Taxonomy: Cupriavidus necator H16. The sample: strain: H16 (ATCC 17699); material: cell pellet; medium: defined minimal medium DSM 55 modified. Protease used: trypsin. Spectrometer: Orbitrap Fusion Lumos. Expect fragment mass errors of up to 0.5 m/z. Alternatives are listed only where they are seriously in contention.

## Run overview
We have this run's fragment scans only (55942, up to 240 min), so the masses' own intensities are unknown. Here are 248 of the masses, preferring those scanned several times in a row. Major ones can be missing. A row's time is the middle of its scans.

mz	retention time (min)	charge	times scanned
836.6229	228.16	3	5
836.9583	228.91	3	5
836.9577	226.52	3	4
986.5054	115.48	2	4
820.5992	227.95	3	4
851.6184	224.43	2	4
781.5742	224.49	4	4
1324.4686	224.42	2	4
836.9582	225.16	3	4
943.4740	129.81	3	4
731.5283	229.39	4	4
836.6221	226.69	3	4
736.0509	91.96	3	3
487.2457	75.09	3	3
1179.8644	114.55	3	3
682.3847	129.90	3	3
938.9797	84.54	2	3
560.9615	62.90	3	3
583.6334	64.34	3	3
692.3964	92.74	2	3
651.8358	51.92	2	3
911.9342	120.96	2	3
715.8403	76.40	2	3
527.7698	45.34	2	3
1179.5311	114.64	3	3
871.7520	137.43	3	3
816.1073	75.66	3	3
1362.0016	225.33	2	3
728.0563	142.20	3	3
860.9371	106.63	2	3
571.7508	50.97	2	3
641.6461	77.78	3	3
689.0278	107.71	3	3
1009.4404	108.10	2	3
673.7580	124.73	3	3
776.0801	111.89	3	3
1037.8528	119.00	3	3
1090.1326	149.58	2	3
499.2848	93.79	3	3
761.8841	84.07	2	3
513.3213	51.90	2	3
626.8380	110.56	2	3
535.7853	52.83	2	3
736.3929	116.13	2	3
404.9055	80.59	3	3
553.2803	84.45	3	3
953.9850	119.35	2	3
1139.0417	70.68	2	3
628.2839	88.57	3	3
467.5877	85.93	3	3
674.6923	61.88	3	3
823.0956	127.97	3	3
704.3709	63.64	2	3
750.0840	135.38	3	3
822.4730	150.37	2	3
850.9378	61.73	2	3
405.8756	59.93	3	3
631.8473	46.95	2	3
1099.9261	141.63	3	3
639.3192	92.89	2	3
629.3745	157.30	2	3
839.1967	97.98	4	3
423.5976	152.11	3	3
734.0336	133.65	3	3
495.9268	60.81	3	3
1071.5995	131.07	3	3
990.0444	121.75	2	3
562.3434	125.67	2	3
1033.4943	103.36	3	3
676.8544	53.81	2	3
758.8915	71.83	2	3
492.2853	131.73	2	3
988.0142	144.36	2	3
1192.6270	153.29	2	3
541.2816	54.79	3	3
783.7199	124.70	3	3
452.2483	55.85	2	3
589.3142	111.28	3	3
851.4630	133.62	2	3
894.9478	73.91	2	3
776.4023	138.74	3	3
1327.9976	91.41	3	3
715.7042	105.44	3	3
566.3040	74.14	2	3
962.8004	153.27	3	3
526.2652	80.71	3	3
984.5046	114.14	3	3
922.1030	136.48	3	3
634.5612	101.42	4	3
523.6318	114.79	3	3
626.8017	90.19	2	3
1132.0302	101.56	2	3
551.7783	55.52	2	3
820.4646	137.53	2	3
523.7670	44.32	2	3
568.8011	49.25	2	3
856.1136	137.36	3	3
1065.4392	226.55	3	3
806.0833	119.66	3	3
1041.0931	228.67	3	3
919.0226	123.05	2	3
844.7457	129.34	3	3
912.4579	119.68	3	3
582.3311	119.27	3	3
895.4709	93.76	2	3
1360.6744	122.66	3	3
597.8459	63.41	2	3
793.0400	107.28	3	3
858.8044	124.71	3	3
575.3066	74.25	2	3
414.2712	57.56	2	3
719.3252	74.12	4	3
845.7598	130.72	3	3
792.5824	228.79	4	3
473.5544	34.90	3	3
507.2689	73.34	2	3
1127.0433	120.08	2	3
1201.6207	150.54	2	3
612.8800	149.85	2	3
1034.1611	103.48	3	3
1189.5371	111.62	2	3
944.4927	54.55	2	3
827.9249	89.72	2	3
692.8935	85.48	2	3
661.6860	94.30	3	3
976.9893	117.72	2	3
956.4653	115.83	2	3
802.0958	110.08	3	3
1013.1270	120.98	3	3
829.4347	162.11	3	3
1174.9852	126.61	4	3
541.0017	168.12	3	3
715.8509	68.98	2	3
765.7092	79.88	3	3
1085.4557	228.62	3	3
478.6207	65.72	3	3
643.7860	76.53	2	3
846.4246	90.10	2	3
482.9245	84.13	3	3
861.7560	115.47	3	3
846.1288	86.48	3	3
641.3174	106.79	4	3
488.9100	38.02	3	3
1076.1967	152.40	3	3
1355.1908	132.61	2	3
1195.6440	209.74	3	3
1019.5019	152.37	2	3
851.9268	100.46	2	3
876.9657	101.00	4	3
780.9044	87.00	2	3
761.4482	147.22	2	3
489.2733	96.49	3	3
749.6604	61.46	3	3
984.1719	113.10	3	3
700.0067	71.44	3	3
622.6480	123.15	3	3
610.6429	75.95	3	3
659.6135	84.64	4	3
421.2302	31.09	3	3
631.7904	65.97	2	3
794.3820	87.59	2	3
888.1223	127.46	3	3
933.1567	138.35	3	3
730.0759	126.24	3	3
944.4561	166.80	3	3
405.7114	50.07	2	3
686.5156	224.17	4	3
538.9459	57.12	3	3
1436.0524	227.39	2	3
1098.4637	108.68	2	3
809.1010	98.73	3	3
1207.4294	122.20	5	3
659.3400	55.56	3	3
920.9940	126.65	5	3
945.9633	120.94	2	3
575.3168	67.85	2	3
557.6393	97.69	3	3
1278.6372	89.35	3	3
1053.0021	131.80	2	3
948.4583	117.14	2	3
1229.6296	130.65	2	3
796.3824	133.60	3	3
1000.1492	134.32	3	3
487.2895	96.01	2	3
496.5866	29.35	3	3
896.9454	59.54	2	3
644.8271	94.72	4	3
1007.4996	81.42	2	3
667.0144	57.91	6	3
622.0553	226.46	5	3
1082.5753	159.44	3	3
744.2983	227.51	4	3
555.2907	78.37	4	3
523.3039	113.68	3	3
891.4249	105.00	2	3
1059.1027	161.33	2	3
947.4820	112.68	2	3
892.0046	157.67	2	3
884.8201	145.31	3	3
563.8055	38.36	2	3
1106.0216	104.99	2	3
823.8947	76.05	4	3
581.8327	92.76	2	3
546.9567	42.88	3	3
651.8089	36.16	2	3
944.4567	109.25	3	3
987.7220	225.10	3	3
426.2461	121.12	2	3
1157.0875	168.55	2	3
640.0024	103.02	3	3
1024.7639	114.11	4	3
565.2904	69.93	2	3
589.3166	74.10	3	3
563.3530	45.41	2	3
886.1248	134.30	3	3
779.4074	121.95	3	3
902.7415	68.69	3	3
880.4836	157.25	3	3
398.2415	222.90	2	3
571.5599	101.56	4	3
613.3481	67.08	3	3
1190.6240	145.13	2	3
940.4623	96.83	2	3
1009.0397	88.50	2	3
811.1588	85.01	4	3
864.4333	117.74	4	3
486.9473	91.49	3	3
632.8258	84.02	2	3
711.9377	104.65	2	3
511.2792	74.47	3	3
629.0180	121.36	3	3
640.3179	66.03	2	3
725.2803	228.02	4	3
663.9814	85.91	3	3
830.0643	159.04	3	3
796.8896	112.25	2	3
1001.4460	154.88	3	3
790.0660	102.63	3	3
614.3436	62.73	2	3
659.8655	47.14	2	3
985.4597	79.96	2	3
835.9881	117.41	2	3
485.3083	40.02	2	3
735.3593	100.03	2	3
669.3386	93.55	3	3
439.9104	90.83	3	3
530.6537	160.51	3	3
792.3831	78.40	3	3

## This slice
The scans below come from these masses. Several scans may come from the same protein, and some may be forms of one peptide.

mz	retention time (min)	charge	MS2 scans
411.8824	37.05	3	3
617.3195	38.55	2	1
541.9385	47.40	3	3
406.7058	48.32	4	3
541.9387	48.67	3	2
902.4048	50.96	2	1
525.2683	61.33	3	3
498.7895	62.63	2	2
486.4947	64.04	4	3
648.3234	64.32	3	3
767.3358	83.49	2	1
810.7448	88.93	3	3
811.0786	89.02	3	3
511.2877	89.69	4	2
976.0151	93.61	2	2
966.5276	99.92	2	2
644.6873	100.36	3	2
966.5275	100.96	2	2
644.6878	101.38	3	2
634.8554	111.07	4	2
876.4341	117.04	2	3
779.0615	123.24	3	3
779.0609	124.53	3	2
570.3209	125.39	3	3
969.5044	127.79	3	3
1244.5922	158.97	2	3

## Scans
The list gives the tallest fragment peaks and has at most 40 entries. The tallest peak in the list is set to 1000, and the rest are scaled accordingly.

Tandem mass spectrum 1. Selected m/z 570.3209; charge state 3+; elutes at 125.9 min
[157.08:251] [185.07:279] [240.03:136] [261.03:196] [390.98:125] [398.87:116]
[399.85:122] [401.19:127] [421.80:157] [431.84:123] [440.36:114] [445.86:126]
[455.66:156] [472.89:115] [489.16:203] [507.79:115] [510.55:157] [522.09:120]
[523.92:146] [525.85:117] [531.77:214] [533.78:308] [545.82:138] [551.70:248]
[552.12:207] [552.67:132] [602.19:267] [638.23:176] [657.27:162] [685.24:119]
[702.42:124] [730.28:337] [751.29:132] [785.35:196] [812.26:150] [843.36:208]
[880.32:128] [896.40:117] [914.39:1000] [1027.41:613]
Fragment assignments:
- 261.03: y2+ +NK
- 489.16: y4+ +VE
- 602.19: y5+ +L
- 638.23: b6+
- 751.29: b7+ +L
- 880.32: b8+ +E
- 240.03: b2-H2O+
- 431.84: b8-H2O++
Top candidate: QEAPLVLEQVLVENK - strong
Source protein: DUF2059 domain-containing protein (H16_A0790, Q0KDI4)

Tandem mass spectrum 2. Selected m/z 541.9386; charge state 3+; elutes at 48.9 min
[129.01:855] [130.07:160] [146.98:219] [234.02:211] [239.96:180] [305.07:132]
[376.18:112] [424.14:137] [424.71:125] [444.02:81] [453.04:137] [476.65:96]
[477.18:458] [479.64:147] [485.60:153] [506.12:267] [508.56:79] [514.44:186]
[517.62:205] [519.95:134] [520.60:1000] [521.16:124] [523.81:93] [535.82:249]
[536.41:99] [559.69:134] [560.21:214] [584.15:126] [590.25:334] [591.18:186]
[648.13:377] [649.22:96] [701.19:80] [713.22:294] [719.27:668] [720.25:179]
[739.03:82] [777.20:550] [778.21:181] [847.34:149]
Fragment assignments:
- 146.98: y1+ +K
- 234.02: y2+ +S
- 305.07: y3+ +A
- 376.18: y4+ +A
- 477.18: y5+ +T
- 590.25: y6+ +I
- 719.27: y7+ +E
- 847.34: y8+ +K
- 424.14: y8++
- 559.69: y11++ +AAE
- 506.12: b4+
- 648.13: b6+ +AA
- 777.20: b7+ +E
- 453.04: b8++ +K
- 517.62: b9++ +E
- 129.01: y1-H2O+
- 701.19: y7-H2O+
- 479.64: y9-H2O++
- 508.56: b9-H2O++
- 535.82: precursor-H2O+++
- 649.22: b6+ isotope
- 720.25: y7+ isotope
- 778.21: b7+ isotope
Top candidate: SM[Oxidation]RDAAEKEITAASK - very strong
Source protein: DUF2059 domain-containing protein (H16_A0790, Q0KDI4)

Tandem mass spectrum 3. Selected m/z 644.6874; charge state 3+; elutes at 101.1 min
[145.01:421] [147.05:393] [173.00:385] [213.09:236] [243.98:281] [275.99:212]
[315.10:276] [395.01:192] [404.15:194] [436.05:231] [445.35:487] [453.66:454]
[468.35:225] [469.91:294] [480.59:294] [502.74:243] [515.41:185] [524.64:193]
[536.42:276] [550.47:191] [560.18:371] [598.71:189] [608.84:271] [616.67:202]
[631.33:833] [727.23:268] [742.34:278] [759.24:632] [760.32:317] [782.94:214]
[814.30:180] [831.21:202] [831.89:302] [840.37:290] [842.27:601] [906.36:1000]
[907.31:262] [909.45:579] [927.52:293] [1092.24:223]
Fragment assignments:
- 147.05: y1+ +K
- 445.35: y4+ +QAV
- 560.18: y5+ +D
- 631.33: y6+ +A
- 759.24: y7+ +Q
- 906.36: y8+ +M[Oxidation]
- 453.66: y8++
- 1092.24: y10+ +SV
- 173.00: b2+ +TA
- 243.98: b3+ +A
- 727.23: b7+
- 840.37: b8+ +L
- 927.52: b9+ +S
- 742.34: y7-NH3+
- 145.01: a2+
- 760.32: y7+ isotope
- 907.31: y8+ isotope
Top candidate: TAAIKELLSVM[Oxidation]QADQAVK - very strong
Source protein: DUF2059 domain-containing protein (H16_A0790, Q0KDI4)

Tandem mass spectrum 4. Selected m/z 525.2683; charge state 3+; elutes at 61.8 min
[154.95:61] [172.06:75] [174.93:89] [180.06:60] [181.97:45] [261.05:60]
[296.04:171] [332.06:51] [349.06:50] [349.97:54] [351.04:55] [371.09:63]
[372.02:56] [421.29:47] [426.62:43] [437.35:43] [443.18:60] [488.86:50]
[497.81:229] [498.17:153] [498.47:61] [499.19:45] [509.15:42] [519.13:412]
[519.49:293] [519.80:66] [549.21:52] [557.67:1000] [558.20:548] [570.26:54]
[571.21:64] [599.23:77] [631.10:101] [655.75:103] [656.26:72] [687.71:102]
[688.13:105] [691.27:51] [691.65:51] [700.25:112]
Fragment assignments:
- 174.93: y1+ +R
- 557.67: y9++
- 631.10: y10++ +M[Oxidation]
- 688.13: y11++ +L
- 700.25: b12++
- 296.04: b3-NH3+
- 443.18: b4-NH3+
- 172.06: a2+
- 519.13: precursor-H2O+++
Top candidate: QALM[Oxidation]PFERNPAQR - strong
Source protein: Transketolase, chromosomal (cbbTC, P21725)

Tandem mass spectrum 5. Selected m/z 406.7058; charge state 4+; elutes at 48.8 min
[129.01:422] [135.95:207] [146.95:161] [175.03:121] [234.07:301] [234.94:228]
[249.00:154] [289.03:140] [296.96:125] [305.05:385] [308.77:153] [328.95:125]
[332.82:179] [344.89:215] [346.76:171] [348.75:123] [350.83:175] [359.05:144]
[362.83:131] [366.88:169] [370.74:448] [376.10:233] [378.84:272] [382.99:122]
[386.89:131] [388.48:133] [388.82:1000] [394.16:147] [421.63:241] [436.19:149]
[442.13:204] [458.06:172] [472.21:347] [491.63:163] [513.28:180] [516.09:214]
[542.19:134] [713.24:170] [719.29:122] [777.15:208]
The same neutral mass as scan 2, in a different charge state and at about the same time. Recurring here: that scan's b7+, y1+, y2+, y3+, y4+ and y7+.
Fragment assignments:
- 146.95: y1+ +K
- 234.07: y2+ +S
- 305.05: y3+ +A
- 376.10: y4+ +A
- 719.29: y7+ +EIT
- 289.03: b5++
- 777.15: b7+ +AE
- 388.82: b7++
- 129.01: y1-H2O+
- 359.05: y4-NH3+
Top candidate: SM[Oxidation]RDAAEKEITAASK - very strong
Source protein: DUF2059 domain-containing protein (H16_A0790, Q0KDI4)

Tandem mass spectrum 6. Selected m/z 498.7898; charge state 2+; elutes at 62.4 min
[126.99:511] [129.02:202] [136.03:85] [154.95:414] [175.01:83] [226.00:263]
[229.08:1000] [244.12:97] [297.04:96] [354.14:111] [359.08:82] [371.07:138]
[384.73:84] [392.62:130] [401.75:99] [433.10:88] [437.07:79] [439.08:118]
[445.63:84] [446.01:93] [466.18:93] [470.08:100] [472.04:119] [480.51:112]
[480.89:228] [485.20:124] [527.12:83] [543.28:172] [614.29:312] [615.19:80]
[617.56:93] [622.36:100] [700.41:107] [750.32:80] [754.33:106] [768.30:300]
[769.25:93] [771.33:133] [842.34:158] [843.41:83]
Fragment assignments:
- 229.08: y2+ +PI
- 700.41: y6+
- 771.33: y7+ +A
- 842.34: y8+ +A
- 470.08: y9++ +P
- 154.95: b2+ +GP
- 226.00: b3+ +A
- 297.04: b4+ +A
- 768.30: b8+
- 384.73: b8++
- 433.10: b9++ +P
- 754.33: y7-NH3+
- 750.32: b8-H2O+
- 126.99: a2+
- 769.25: b8+ isotope
- 843.41: y8+ isotope
Top candidate: GPAATKIEPI - very strong
Source protein: Cold shock-like protein CspA (H16_B1929, Q0JZW3)

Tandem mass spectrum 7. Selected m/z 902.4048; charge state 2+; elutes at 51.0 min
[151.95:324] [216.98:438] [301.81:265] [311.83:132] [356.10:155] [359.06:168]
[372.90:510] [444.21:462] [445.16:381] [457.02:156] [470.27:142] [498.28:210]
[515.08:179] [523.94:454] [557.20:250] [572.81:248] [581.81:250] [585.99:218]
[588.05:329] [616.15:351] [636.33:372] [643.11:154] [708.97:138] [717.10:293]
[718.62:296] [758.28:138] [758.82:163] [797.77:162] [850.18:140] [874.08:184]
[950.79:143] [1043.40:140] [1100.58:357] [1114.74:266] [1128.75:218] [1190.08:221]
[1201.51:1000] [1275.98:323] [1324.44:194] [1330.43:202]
Fragment assignments:
- 444.21: y4+
- 515.08: y5+ +A
- 585.99: y6+ +A
- 643.11: y7+ +G
- 758.28: y8+ +D
- 1043.40: y11+ +EGV
- 572.81: y12++ +T
- 1201.51: y13+ +G
- 1330.43: y14+ +E
- 356.10: y3-NH3+
- 372.90: b4+ or y3+
Top candidate: ADADTEGTEGVDGAAAPTR - very strong
Source protein: NYN domain-containing protein (H16_A3546, Q0K5W6)

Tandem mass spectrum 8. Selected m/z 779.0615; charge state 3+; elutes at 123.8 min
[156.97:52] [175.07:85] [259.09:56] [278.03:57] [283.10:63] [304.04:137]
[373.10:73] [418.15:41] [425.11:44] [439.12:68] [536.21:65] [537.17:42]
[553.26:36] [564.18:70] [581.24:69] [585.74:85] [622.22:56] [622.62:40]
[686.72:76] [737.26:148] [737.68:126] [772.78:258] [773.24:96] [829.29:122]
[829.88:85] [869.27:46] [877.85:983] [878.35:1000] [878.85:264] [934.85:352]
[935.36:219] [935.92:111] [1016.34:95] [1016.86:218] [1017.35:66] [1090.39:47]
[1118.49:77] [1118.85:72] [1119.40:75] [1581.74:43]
Fragment assignments:
- 175.07: y1+ +R
- 418.15: y3+ +QD
- 622.22: y11++
- 686.72: y12++ +E
- 737.26: y13++ +T
- 772.78: y14++ +A
- 829.29: y15++ +L
- 878.35: y16++ +P
- 585.74: y16+++
- 934.85: y17++ +N
- 1016.86: y18++ +Y
- 1090.39: y19++ +F
- 1118.49: y20++ +G
- 304.04: b3+ +VGF
- 581.24: b5+ +YN
- 564.18: b5-NH3+
- 439.12: a4+
Top candidate: VGFYNPLATEGEEGLRLAQDR - very strong
Source protein: Small ribosomal subunit protein bS16 (rpsP, Q0KD81)

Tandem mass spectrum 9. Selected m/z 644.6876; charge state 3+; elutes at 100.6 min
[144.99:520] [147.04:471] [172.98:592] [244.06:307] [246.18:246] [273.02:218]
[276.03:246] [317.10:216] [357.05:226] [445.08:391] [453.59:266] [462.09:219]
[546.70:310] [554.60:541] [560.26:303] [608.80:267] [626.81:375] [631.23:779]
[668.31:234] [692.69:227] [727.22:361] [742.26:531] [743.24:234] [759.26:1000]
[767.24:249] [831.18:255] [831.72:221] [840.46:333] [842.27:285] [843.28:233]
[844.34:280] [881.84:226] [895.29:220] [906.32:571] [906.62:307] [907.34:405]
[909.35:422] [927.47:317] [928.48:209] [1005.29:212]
The same precursor as scan 3. The peaks in common include scan 3's b9+, y1+, y4+, y5+, y6+, y7+, y8+ and y8++.
Fragment assignments:
- 147.04: y1+ +K
- 246.18: y2+ +V
- 317.10: y3+ +A
- 445.08: y4+ +Q
- 560.26: y5+ +D
- 631.23: y6+ +A
- 759.26: y7+ +Q
- 906.32: y8+ +M[Oxidation]
- 453.59: y8++
- 1005.29: y9+ +V
- 546.70: y10++ +S
- 172.98: b2+ +TA
- 244.06: b3+ +A
- 357.05: b4+ +I
- 727.22: b7+ +KEL
- 840.46: b8+ +L
- 927.47: b9+ +S
- 844.34: b16++
- 742.26: y7-NH3+
- 144.99: a2+
- 743.24: y7-NH3+ isotope
- 928.48: b9+ isotope
Top candidate: TAAIKELLSVM[Oxidation]QADQAVK - very strong
Source protein: DUF2059 domain-containing protein (H16_A0790, Q0KDI4)

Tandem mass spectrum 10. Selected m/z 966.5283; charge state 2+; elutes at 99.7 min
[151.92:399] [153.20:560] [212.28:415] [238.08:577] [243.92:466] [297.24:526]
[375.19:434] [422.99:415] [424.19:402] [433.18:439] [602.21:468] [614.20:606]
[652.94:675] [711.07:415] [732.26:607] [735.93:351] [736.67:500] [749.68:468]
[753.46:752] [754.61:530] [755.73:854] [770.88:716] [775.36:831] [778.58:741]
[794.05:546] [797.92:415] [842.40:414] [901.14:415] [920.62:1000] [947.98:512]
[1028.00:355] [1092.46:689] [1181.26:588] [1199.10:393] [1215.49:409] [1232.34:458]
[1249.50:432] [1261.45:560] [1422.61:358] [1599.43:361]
Fragment assignments:
- 1092.46: y10+
- 243.92: b3+ +TAA
- 614.20: b6+ +IKE
Top candidate: TAAIKELLSVM[Oxidation]QADQAVK - weak
Source protein: DUF2059 domain-containing protein (H16_A0790, Q0KDI4), if the peptide is right

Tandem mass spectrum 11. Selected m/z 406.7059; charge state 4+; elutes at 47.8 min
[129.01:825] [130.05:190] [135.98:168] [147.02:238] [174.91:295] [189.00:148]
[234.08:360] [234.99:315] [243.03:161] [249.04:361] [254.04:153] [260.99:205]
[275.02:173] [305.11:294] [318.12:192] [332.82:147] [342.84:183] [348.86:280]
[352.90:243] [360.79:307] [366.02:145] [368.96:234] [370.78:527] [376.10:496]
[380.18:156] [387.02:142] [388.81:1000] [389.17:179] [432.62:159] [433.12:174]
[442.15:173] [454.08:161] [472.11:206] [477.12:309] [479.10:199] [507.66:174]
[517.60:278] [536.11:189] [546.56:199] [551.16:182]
The same precursor as scan 5. Shared peaks include scan 5's b7++, y1+, y2+, y3+ and y4+.
Fragment assignments:
- 147.02: y1+ +K
- 234.08: y2+ +S
- 305.11: y3+ +A
- 376.10: y4+ +A
- 477.12: y5+ +T
- 389.17: b7++
- 517.60: b9++ +KE
- 129.01: y1-H2O+
- 380.18: b7-H2O++
Top candidate: SM[Oxidation]RDAAEKEITAASK - very strong
Source protein: DUF2059 domain-containing protein (H16_A0790, Q0KDI4)

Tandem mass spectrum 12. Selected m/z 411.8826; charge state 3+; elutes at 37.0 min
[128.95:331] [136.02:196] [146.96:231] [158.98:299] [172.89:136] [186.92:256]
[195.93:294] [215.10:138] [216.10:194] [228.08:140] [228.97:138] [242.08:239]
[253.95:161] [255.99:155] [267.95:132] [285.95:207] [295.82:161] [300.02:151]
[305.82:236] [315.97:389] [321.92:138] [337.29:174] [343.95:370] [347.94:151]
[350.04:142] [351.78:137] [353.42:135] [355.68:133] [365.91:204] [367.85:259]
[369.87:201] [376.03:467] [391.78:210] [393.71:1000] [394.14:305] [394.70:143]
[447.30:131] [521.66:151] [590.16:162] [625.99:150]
Against scan 2, the neutral mass is about 390.17 Da lighter. Shared peaks include that scan's y1+, y4+ and y6+.
Fragment assignments:
- 146.96: y1+ +K
- 376.03: y4+ +AAS
- 590.16: y6+ +IT
- 295.82: y6++
- 186.92: b2+ +DA
- 128.95: y1-H2O+
- 158.98: a2+
Top candidate: DAAEKEITAASK - moderate
Source protein: DUF2059 domain-containing protein (H16_A0790, Q0KDI4), if the peptide is right

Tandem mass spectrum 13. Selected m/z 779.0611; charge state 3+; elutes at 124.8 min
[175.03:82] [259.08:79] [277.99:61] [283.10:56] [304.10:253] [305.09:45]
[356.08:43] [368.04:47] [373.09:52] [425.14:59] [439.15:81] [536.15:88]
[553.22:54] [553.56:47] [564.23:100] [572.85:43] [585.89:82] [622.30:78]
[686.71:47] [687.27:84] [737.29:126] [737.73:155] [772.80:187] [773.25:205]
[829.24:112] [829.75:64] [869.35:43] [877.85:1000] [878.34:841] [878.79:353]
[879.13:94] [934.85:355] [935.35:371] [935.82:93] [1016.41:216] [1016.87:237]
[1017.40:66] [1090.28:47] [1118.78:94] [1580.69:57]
Same precursor as scan 8. Recurring here: that scan's y13++, y14++, y15++, y16++, y16+++, y18++, y19++ and y20++.
Fragment assignments:
- 175.03: y1+ +R
- 622.30: y11++
- 687.27: y12++ +E
- 737.73: y13++ +T
- 772.80: y14++ +A
- 829.24: y15++ +L
- 553.56: y15+++
- 877.85: y16++ +P
- 585.89: y16+++
- 935.35: y17++ +N
- 1016.87: y18++ +Y
- 1090.28: y19++ +F
- 1118.78: y20++ +G
- 304.10: b3+ +VGF
- 564.23: b5-NH3+
- 439.15: a4+
Top candidate: VGFYNPLATEGEEGLRLAQDR - very strong
Source protein: Small ribosomal subunit protein bS16 (rpsP, Q0KD81)

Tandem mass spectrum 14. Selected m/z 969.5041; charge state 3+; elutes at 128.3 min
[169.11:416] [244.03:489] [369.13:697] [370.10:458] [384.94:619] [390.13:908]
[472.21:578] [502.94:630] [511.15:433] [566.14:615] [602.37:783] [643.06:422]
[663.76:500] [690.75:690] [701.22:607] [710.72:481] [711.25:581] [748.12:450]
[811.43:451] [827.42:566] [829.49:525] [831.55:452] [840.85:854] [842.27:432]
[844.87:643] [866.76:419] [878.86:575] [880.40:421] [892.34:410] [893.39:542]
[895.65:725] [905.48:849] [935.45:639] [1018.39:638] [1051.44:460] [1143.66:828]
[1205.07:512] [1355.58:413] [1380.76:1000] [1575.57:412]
Fragment assignments:
- 390.13: y3+ +ENK
- 602.37: y5+ +LV
- 701.22: y6+ +V
- 829.49: y7+ +Q
- 1380.76: y12+
- 663.76: b12++
Top candidate: GQAENWQQGAKQEAPLVLEQVLVENK - weak
Source protein: DUF2059 domain-containing protein (H16_A0790, Q0KDI4), if the peptide is right

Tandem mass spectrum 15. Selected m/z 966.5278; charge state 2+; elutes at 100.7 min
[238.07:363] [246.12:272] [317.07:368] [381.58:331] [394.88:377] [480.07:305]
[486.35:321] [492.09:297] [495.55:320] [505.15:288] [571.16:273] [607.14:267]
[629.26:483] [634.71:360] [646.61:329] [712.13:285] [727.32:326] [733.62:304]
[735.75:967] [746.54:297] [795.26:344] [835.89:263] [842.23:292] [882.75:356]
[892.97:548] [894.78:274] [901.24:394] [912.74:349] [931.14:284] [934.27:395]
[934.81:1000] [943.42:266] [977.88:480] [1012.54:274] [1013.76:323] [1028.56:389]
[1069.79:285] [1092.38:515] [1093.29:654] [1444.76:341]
The same neutral mass as scan 9, in a different charge state and at about the same time. Recurring here: that scan's b7+, y2+ and y3+.
Fragment assignments:
- 246.12: y2+ +VK
- 317.07: y3+ +A
- 1092.38: y10+
- 727.32: b7+
- 835.89: y15-H2O++
Top candidate: TAAIKELLSVM[Oxidation]QADQAVK - weak
Source protein: DUF2059 domain-containing protein (H16_A0790, Q0KDI4), if the peptide is right

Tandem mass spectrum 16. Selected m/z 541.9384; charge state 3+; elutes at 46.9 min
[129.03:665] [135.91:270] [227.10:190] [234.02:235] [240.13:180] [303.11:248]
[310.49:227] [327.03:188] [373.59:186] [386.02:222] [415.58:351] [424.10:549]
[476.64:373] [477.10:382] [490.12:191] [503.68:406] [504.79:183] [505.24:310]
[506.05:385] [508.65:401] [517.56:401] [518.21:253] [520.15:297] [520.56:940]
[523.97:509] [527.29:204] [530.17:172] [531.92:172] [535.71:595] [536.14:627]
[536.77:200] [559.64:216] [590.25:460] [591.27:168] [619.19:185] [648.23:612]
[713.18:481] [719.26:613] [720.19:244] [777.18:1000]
Same precursor as scan 2, but 2 min earlier. Shared peaks include that scan's b7+, b9++, y2+, y5+, y6+, y7+, y8++ and y11++.
Fragment assignments:
- 234.02: y2+ +SK
- 477.10: y5+ +TAA
- 590.25: y6+ +I
- 719.26: y7+ +E
- 424.10: y8++ +K
- 523.97: y10++ +AE
- 559.64: y11++ +A
- 373.59: y11+++
- 506.05: b4+
- 648.23: b6+ +AA
- 777.18: b7+ +E
- 517.56: b9++ +KE
- 129.03: y1-H2O+
- 536.14: precursor-H2O+++
- 591.27: y6+ isotope
- 720.19: y7+ isotope
Top candidate: SM[Oxidation]RDAAEKEITAASK - very strong
Source protein: DUF2059 domain-containing protein (H16_A0790, Q0KDI4)

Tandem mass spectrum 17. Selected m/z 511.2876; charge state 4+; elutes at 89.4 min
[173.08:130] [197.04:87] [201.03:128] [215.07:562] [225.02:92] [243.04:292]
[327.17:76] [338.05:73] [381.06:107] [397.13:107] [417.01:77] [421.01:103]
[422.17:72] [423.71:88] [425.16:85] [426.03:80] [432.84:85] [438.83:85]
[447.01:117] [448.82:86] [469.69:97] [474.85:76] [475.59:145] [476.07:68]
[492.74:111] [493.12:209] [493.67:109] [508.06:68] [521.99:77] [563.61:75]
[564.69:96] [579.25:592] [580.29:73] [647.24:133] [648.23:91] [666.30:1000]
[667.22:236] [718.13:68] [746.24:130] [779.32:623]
Fragment assignments: no ion series assigned
Top candidate: unidentified

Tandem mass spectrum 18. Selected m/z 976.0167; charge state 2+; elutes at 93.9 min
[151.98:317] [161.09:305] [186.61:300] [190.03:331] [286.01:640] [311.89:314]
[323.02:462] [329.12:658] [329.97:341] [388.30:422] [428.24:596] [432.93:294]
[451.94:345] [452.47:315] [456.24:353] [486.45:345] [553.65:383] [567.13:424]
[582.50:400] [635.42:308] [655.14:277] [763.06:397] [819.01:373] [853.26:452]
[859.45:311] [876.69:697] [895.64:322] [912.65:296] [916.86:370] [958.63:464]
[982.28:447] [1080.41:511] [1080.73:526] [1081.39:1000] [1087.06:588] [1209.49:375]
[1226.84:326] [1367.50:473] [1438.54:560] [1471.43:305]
Fragment assignments:
- 329.12: y3+ +PGR
- 428.24: y4+ +V
- 912.65: y9+
- 1080.73: y11+ +PA
- 1209.49: y12+ +E
- 1367.50: y14+ +AS
- 1438.54: y15+ +A
- 186.61: b2+ +DA
- 286.01: b3+ +V
- 655.14: b7+
- 567.13: b6-NH3+
- 853.26: b9-H2O+
Top candidate: DAVVQAASEPAATQALVPGR - very strong
Source protein: Hypothetical secreted protein containing a LysM domain (H16_B2196, Q0JZ46)

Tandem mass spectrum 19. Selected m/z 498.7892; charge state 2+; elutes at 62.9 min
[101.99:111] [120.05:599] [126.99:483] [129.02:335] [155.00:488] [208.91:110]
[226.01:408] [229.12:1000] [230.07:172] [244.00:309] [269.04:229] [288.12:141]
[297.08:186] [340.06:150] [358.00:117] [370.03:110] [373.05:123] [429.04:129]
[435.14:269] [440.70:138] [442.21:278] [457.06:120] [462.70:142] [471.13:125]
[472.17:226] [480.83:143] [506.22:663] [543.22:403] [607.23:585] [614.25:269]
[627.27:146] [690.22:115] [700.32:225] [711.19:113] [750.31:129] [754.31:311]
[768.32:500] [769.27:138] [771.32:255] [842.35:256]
The same precursor as scan 6. Shared peaks include scan 6's b2+, b3+, b4+, b8+, y2+, y6+, y7+ and y8+.
Fragment assignments:
- 229.12: y2+ +PI
- 358.00: y3+ +E
- 471.13: y4+ +I
- 700.32: y6+ +TK
- 771.32: y7+ +A
- 842.35: y8+ +A
- 155.00: b2+ +GP
- 226.01: b3+ +A
- 297.08: b4+ +A
- 768.32: b8+
- 340.06: y3-H2O+
- 754.31: y7-NH3+
- 750.31: b8-H2O+
- 126.99: a2+
- 269.04: a4+
- 769.27: b8+ isotope
Top candidate: GPAATKIEPI - very strong
Source protein: Cold shock-like protein CspA (H16_B1929, Q0JZW3)

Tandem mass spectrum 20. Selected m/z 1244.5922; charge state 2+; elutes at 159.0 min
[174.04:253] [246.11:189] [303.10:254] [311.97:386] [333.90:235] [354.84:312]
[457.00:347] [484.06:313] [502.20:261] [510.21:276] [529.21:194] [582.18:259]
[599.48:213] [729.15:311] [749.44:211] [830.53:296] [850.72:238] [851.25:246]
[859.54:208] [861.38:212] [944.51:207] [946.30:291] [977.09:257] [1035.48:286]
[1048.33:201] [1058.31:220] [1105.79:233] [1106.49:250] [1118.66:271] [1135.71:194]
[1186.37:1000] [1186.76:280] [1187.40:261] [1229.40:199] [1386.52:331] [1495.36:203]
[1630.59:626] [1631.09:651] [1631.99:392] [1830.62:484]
Fragment assignments:
- 246.11: y2+ +AR
- 1186.37: y11+
- 1386.52: y13+ +TV
- 1630.59: y15+ +PF
- 1830.62: y17+ +AE
- 529.21: b5+
- 729.15: b7+ +EA
Top candidate: TALGWEAEPFTVPADVADAWDAR - strong
Source protein: Transketolase, chromosomal (cbbTC, P21725) (or a close relative)

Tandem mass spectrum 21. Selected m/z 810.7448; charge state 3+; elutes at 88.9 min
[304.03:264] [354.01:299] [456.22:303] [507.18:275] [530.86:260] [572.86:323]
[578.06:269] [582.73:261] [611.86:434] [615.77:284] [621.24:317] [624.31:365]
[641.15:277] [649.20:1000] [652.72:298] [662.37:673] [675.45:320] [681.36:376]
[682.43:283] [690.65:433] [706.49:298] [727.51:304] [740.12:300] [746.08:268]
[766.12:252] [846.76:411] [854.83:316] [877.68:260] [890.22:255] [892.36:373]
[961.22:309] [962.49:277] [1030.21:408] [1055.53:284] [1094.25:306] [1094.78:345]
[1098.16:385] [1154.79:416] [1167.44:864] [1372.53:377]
Fragment assignments:
- 507.18: y4+
- 578.06: y5+ +A
- 649.20: y6+ +A
- 890.22: y8+ +QL
- 854.83: y16++
- 1167.44: y22++
- 354.01: b3+ +PQQ
- 624.31: b6+ +QAA
- 962.49: b19++
- 304.03: y2-H2O+
Top candidate: PQQQAAVGPDKAYADQLAAGQFR - strong
Source protein: DNA-binding protein (H16_B0590, Q0K3N7)

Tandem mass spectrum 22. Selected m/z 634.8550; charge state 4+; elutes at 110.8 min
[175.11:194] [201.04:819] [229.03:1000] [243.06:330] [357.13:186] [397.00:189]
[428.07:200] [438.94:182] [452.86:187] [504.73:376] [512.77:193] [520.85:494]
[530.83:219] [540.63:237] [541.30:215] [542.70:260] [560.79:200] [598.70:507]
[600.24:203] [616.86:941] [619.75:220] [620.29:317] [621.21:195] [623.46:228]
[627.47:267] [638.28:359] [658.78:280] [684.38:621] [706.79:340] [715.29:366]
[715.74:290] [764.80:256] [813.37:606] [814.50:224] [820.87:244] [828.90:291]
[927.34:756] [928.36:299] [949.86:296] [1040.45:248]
Fragment assignments:
- 658.78: y11++
- 715.29: y12++ +L
- 764.80: y13++ +V
- 828.90: y14++ +Q
- 949.86: y16++ +LE
- 638.28: b6+
- 620.29: b6-H2O+
Top candidate: QEAPLVLEQVLVENKTLNDKQK - weak
Source protein: DUF2059 domain-containing protein (H16_A0790, Q0KDI4), if the peptide is right

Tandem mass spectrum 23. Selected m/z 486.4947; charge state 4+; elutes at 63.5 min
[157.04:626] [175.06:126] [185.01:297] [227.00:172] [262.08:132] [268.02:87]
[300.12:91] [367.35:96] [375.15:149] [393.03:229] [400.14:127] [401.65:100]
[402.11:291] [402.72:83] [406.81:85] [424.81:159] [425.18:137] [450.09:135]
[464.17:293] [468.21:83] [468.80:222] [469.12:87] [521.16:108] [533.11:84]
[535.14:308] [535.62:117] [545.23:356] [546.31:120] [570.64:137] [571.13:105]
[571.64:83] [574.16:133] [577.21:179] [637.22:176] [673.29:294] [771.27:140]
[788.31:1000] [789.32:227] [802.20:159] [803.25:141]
Fragment assignments:
- 175.06: y1+ +R
- 393.03: y3+ +AM[Oxidation]
- 464.17: y4+ +A
- 577.21: y5+ +I
- 803.25: y7+ +PE
- 802.20: b9+
- 401.65: b9++
- 450.09: b10++ +P
- 535.14: b12++ +LG
- 570.64: b13++ +A
- 157.04: y1-H2O+
Top candidate: AGGHDVHGAPLGAPEIAAM[Oxidation]R - strong
Source protein: Transketolase, chromosomal (cbbTC, P21725) (or a close relative)

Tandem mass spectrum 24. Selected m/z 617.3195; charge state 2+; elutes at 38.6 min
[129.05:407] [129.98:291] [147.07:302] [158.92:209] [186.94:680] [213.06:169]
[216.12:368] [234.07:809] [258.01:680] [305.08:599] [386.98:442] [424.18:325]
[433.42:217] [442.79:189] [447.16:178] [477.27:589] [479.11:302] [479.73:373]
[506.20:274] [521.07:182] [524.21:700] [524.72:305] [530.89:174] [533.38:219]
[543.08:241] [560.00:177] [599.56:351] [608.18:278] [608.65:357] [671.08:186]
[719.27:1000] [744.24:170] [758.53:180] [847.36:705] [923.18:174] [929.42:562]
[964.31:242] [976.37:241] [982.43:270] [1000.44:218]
Compared with scan 16, the neutral mass is about 390.17 Da lighter. Shared peaks include scan 16's y2+, y5+, y7+, y8++, y10++ and y11++. Moved by the same mass: scan 16's b6+ to 258.01 (b3+ here), b7+ to 386.98 (b4+ here).
Fragment assignments:
- 147.07: y1+ +K
- 234.07: y2+ +S
- 305.08: y3+ +A
- 477.27: y5+ +TA
- 719.27: y7+ +EI
- 847.36: y8+ +K
- 424.18: y8++
- 976.37: y9+ +E
- 524.21: y10++ +A
- 560.00: y11++ +A
- 186.94: b2+ +DA
- 258.01: b3+ +A
- 386.98: b4+ +E
- 929.42: b9+
- 1000.44: b10+ +A
- 129.05: y1-H2O+
- 982.43: b10-H2O+
- 158.92: a2+
- 608.18: precursor-H2O++
Top candidate: DAAEKEITAASK - very strong
Source protein: DUF2059 domain-containing protein (H16_A0790, Q0KDI4)

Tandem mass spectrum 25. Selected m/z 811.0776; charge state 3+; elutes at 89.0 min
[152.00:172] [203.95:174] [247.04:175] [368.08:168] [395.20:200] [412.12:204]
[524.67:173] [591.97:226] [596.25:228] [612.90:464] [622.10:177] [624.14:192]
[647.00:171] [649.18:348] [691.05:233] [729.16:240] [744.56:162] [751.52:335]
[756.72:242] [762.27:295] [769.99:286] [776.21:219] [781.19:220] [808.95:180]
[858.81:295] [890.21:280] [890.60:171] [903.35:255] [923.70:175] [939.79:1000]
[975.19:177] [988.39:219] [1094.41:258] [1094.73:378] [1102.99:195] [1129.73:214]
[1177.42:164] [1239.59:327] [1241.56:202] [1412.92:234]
Fragment assignments:
- 649.18: y6+
- 890.21: y8+ +QL
- 1239.59: y11+ +YAD
- 939.79: y18++
- 1102.99: y21++ +QQA
- 624.14: b6+
- 988.39: y9-NH3+
- 596.25: b12++ or a6+
- 975.19: y19++ or b10-NH3+
- 1094.41: y21-NH3++ or y21-H2O++
Top candidate: PQQQAAVGPDKAYADQLAAGQFR picked at isotope +1 - strong
Source protein: DNA-binding protein (H16_B0590, Q0K3N7)

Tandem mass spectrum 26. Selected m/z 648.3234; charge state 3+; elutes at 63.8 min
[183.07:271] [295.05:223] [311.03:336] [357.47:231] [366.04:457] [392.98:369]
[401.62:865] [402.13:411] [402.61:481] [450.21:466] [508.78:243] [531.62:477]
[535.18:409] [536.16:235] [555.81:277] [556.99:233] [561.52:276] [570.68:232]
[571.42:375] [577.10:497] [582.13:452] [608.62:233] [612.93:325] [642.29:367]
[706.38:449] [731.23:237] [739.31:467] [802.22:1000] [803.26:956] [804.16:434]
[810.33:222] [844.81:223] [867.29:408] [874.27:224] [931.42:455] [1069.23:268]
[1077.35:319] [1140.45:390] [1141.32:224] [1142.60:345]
Same neutral mass as scan 23, at another charge and at about the same time. Shared peaks include that scan's b9+, b9++, b10++, b12++, b13++, y3+ and y5+.
Fragment assignments:
- 392.98: y3+ +AM[Oxidation]R
- 577.10: y5+ +IA
- 706.38: y6+ +E
- 874.27: y8+ +AP
- 931.42: y9+ +G
- 571.42: y11++ +PL
- 731.23: b8+
- 366.04: b8++
- 802.22: b9+ +A
- 401.62: b9++
- 450.21: b10++ +P
- 1069.23: b12+ +LG
- 535.18: b12++
- 1140.45: b13+ +A
- 570.68: b13++
- 561.52: b13-H2O++
- 295.05: a4+
- 357.47: b12+++ or b8-H2O++
- 642.29: precursor-H2O+++
- 1141.32: b13+ isotope
Top candidate: AGGHDVHGAPLGAPEIAAM[Oxidation]R - strong
Source protein: Transketolase, chromosomal (cbbTC, P21725) (or a close relative)

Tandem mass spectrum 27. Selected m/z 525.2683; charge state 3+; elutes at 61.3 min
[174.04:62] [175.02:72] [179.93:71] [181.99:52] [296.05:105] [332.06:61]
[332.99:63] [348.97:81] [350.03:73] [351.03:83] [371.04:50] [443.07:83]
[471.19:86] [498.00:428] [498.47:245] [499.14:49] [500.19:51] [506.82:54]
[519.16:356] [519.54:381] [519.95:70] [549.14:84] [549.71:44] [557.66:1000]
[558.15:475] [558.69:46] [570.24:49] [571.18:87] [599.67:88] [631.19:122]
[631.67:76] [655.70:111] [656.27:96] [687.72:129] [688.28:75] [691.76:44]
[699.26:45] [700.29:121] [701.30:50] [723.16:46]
The same precursor as scan 4. The peaks in common include scan 4's b12++, y1+, y9++, y10++ and y11++.
Fragment assignments:
- 175.02: y1+ +R
- 471.19: y4+ +PAQ
- 557.66: y9++
- 631.19: y10++ +M[Oxidation]
- 687.72: y11++ +L
- 700.29: b12++
- 181.99: b2-H2O+
- 296.05: b3-NH3+
- 443.07: b4-NH3+
- 519.54: precursor-H2O+++
Top candidate: QALM[Oxidation]PFERNPAQR - very strong
Source protein: Transketolase, chromosomal (cbbTC, P21725)

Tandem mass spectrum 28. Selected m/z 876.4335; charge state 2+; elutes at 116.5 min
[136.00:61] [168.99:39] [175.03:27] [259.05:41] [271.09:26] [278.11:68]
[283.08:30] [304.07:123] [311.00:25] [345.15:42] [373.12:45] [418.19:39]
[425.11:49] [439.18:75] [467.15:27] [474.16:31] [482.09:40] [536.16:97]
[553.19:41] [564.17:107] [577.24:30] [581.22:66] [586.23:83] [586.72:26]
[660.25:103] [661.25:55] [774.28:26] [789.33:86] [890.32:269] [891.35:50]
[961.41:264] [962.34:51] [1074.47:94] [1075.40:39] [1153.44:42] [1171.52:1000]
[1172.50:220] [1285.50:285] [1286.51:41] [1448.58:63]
Compared with scan 8, this peptide measures about 583.31 Da lighter. Shared peaks include that scan's b3+, b5+ and y1+. Moved by the same mass, divided by the ion's charge: that scan's y16++ to 586.72 (y11++ here).
Fragment assignments:
- 175.03: y1+ +R
- 345.15: y3+ +GL
- 474.16: y4+ +E
- 789.33: y7+ +EGE
- 890.32: y8+ +T
- 961.41: y9+ +A
- 1074.47: y10+ +L
- 1171.52: y11+ +P
- 586.72: y11++
- 1285.50: y12+ +N
- 1448.58: y13+ +Y
- 304.07: b3+ +VGF
- 467.15: b4+ +Y
- 581.22: b5+ +N
- 271.09: y2-NH3+
- 1153.44: y11-H2O+
- 577.24: y11-H2O++
- 564.17: b5-NH3+
- 774.28: b7-NH3+
- 439.18: a4+
- 553.19: a5+
- 660.25: y6+ or b6-H2O+
- 136.00: imm(Y)
- 891.35: y8+ isotope
- 962.34: y9+ isotope
- 1172.50: y11+ isotope
- 1286.51: y12+ isotope
Top candidate: VGFYNPLATEGEEGLR - very strong
Source protein: Small ribosomal subunit protein bS16 (rpsP, Q0KD81)

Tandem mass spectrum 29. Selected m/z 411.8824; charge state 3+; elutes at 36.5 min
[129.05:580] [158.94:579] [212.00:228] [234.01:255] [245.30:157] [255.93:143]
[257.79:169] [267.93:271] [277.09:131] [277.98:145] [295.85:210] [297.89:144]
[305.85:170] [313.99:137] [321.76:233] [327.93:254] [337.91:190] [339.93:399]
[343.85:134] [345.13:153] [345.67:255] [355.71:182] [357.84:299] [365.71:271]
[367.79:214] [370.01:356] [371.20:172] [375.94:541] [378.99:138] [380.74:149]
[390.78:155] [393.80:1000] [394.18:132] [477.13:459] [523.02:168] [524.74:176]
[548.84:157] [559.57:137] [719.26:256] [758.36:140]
The same neutral mass as scan 24, at another charge, but 2 min earlier. The peaks in common include that scan's y2+, y5+, y7+ and y11++.
Fragment assignments:
- 234.01: y2+ +SK
- 375.94: y4+ +AA
- 477.13: y5+ +T
- 295.85: y6++ +I
- 719.26: y7+ +E
- 559.57: y11++
- 378.99: b7++
- 129.05: y1-H2O+
- 158.94: a2+
- 370.01: b7-H2O++ or b4-NH3+
Top candidate: DAAEKEITAASK - very strong
Source protein: DUF2059 domain-containing protein (H16_A0790, Q0KDI4)

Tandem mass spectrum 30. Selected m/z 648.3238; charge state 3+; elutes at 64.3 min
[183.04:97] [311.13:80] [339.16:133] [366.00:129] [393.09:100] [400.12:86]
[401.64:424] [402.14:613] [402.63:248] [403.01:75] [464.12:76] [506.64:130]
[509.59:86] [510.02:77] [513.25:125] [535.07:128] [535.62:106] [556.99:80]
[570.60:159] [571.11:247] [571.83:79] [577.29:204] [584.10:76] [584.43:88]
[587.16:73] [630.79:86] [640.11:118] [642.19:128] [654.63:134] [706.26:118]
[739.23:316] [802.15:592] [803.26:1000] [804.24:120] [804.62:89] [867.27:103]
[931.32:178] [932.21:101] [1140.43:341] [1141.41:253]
Same neutral mass as scan 23, in a different charge state. The peaks in common include that scan's b9+, b9++, b12++, b13++, y3+, y4+, y5+ and y7+.
Fragment assignments:
- 393.09: y3+ +AM[Oxidation]R
- 464.12: y4+ +A
- 577.29: y5+ +I
- 706.26: y6+ +E
- 803.26: y7+ +P
- 931.32: y9+ +GA
- 366.00: b8++
- 802.15: b9+ +A
- 401.64: b9++
- 506.64: b11++ +PL
- 535.62: b12++ +G
- 1140.43: b13+ +A
- 570.60: b13++
- 642.19: precursor-H2O+++
- 804.24: y7+ isotope
- 932.21: y9+ isotope
Top candidate: AGGHDVHGAPLGAPEIAAM[Oxidation]R - strong
Source protein: Transketolase, chromosomal (cbbTC, P21725) (or a close relative)

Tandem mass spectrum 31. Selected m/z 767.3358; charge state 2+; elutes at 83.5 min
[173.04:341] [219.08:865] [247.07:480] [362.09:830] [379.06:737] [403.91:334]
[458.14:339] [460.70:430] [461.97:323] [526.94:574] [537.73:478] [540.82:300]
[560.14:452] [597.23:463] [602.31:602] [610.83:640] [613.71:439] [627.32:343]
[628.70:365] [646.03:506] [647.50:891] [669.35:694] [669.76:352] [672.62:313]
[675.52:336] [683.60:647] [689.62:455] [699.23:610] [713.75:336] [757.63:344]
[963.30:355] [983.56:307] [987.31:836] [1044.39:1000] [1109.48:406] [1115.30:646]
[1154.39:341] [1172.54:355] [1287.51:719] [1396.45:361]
Fragment assignments:
- 379.06: y3+ +GFR
- 987.31: y9+
- 1044.39: y10+ +G
- 1115.30: y11+ +A
- 1172.54: y12+ +G
- 1287.51: y13+ +D
- 247.07: b2+ +M[Oxidation]V
- 362.09: b3+ +D
- 219.08: a2+
Top candidate: M[Oxidation]VDGAGSAFSTDGFR - strong
Source protein: DUF2059 domain-containing protein (H16_A0790, Q0KDI4)

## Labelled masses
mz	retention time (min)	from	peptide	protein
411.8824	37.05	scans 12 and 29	DAAEKEITAASK	DUF2059 domain-containing protein (Q0KDI4)
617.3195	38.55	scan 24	DAAEKEITAASK	DUF2059 domain-containing protein (Q0KDI4)
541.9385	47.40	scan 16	SM[Oxidation]RDAAEKEITAASK	DUF2059 domain-containing protein (Q0KDI4)
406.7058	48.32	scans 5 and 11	SM[Oxidation]RDAAEKEITAASK	DUF2059 domain-containing protein (Q0KDI4)
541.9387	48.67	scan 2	SM[Oxidation]RDAAEKEITAASK	DUF2059 domain-containing protein (Q0KDI4)
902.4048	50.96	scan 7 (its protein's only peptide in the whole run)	ADADTEGTEGVDGAAAPTR	NYN domain-containing protein (Q0K5W6) (rests on one peptide)
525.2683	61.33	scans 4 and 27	QALM[Oxidation]PFERNPAQR	cbbTC
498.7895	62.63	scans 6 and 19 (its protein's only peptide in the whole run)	GPAATKIEPI	Cold shock-like protein CspA (Q0JZW3) (rests on one peptide)
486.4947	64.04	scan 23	AGGHDVHGAPLGAPEIAAM[Oxidation]R	cbbTC (or a close relative)
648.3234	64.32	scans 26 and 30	AGGHDVHGAPLGAPEIAAM[Oxidation]R	cbbTC (or a close relative)
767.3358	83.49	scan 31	M[Oxidation]VDGAGSAFSTDGFR	DUF2059 domain-containing protein (Q0KDI4)
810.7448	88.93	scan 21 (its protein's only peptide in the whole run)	PQQQAAVGPDKAYADQLAAGQFR	DNA-binding protein (Q0K3N7) (rests on one peptide)
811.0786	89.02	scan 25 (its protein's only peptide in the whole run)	PQQQAAVGPDKAYADQLAAGQFR picked at isotope +1	DNA-binding protein (Q0K3N7) (rests on one peptide)
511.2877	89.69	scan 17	unknown	-
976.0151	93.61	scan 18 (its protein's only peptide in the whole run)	DAVVQAASEPAATQALVPGR	Hypothetical secreted protein containing a LysM domain (Q0JZ46) (rests on one peptide)
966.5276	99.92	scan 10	TAAIKELLSVM[Oxidation]QADQAVK (uncertain)	DUF2059 domain-containing protein (Q0KDI4), if the peptide is right
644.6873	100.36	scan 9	TAAIKELLSVM[Oxidation]QADQAVK	DUF2059 domain-containing protein (Q0KDI4)
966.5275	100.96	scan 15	TAAIKELLSVM[Oxidation]QADQAVK (uncertain)	DUF2059 domain-containing protein (Q0KDI4), if the peptide is right
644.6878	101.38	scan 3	TAAIKELLSVM[Oxidation]QADQAVK	DUF2059 domain-containing protein (Q0KDI4)
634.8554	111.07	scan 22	QEAPLVLEQVLVENKTLNDKQK (uncertain)	DUF2059 domain-containing protein (Q0KDI4), if the peptide is right
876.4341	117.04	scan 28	VGFYNPLATEGEEGLR	rpsP
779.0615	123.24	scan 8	VGFYNPLATEGEEGLRLAQDR	rpsP
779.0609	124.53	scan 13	VGFYNPLATEGEEGLRLAQDR	rpsP
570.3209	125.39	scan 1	QEAPLVLEQVLVENK	DUF2059 domain-containing protein (Q0KDI4)
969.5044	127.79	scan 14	GQAENWQQGAKQEAPLVLEQVLVENK (uncertain)	DUF2059 domain-containing protein (Q0KDI4), if the peptide is right
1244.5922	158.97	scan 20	TALGWEAEPFTVPADVADAWDAR	cbbTC (or a close relative)

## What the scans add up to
- Scans 1, 2, 3, 5, 9, 11, 16, 24, 29 and 31: 5 peptides of DUF2059 domain-containing protein (H16_A0790, Q0KDI4). These scans cover residues 32-49, 61-75, 98-112 and 173-187 of its 187 residues. Scans 10, 12, 14, 15 and 22 may belong here too.
- Scans 4, 20, 23, 26, 27 and 30: 3 peptides of Transketolase, chromosomal (cbbTC, P21725). These scans cover residues 261-303 and 527-539 of its 670 residues. 2 of the peptides could also come from a close relative.
- Scans 8, 13 and 28: 2 peptides of Small ribosomal subunit protein bS16 (rpsP, Q0KD81). These scans cover residues 36-56 of its 84 residues.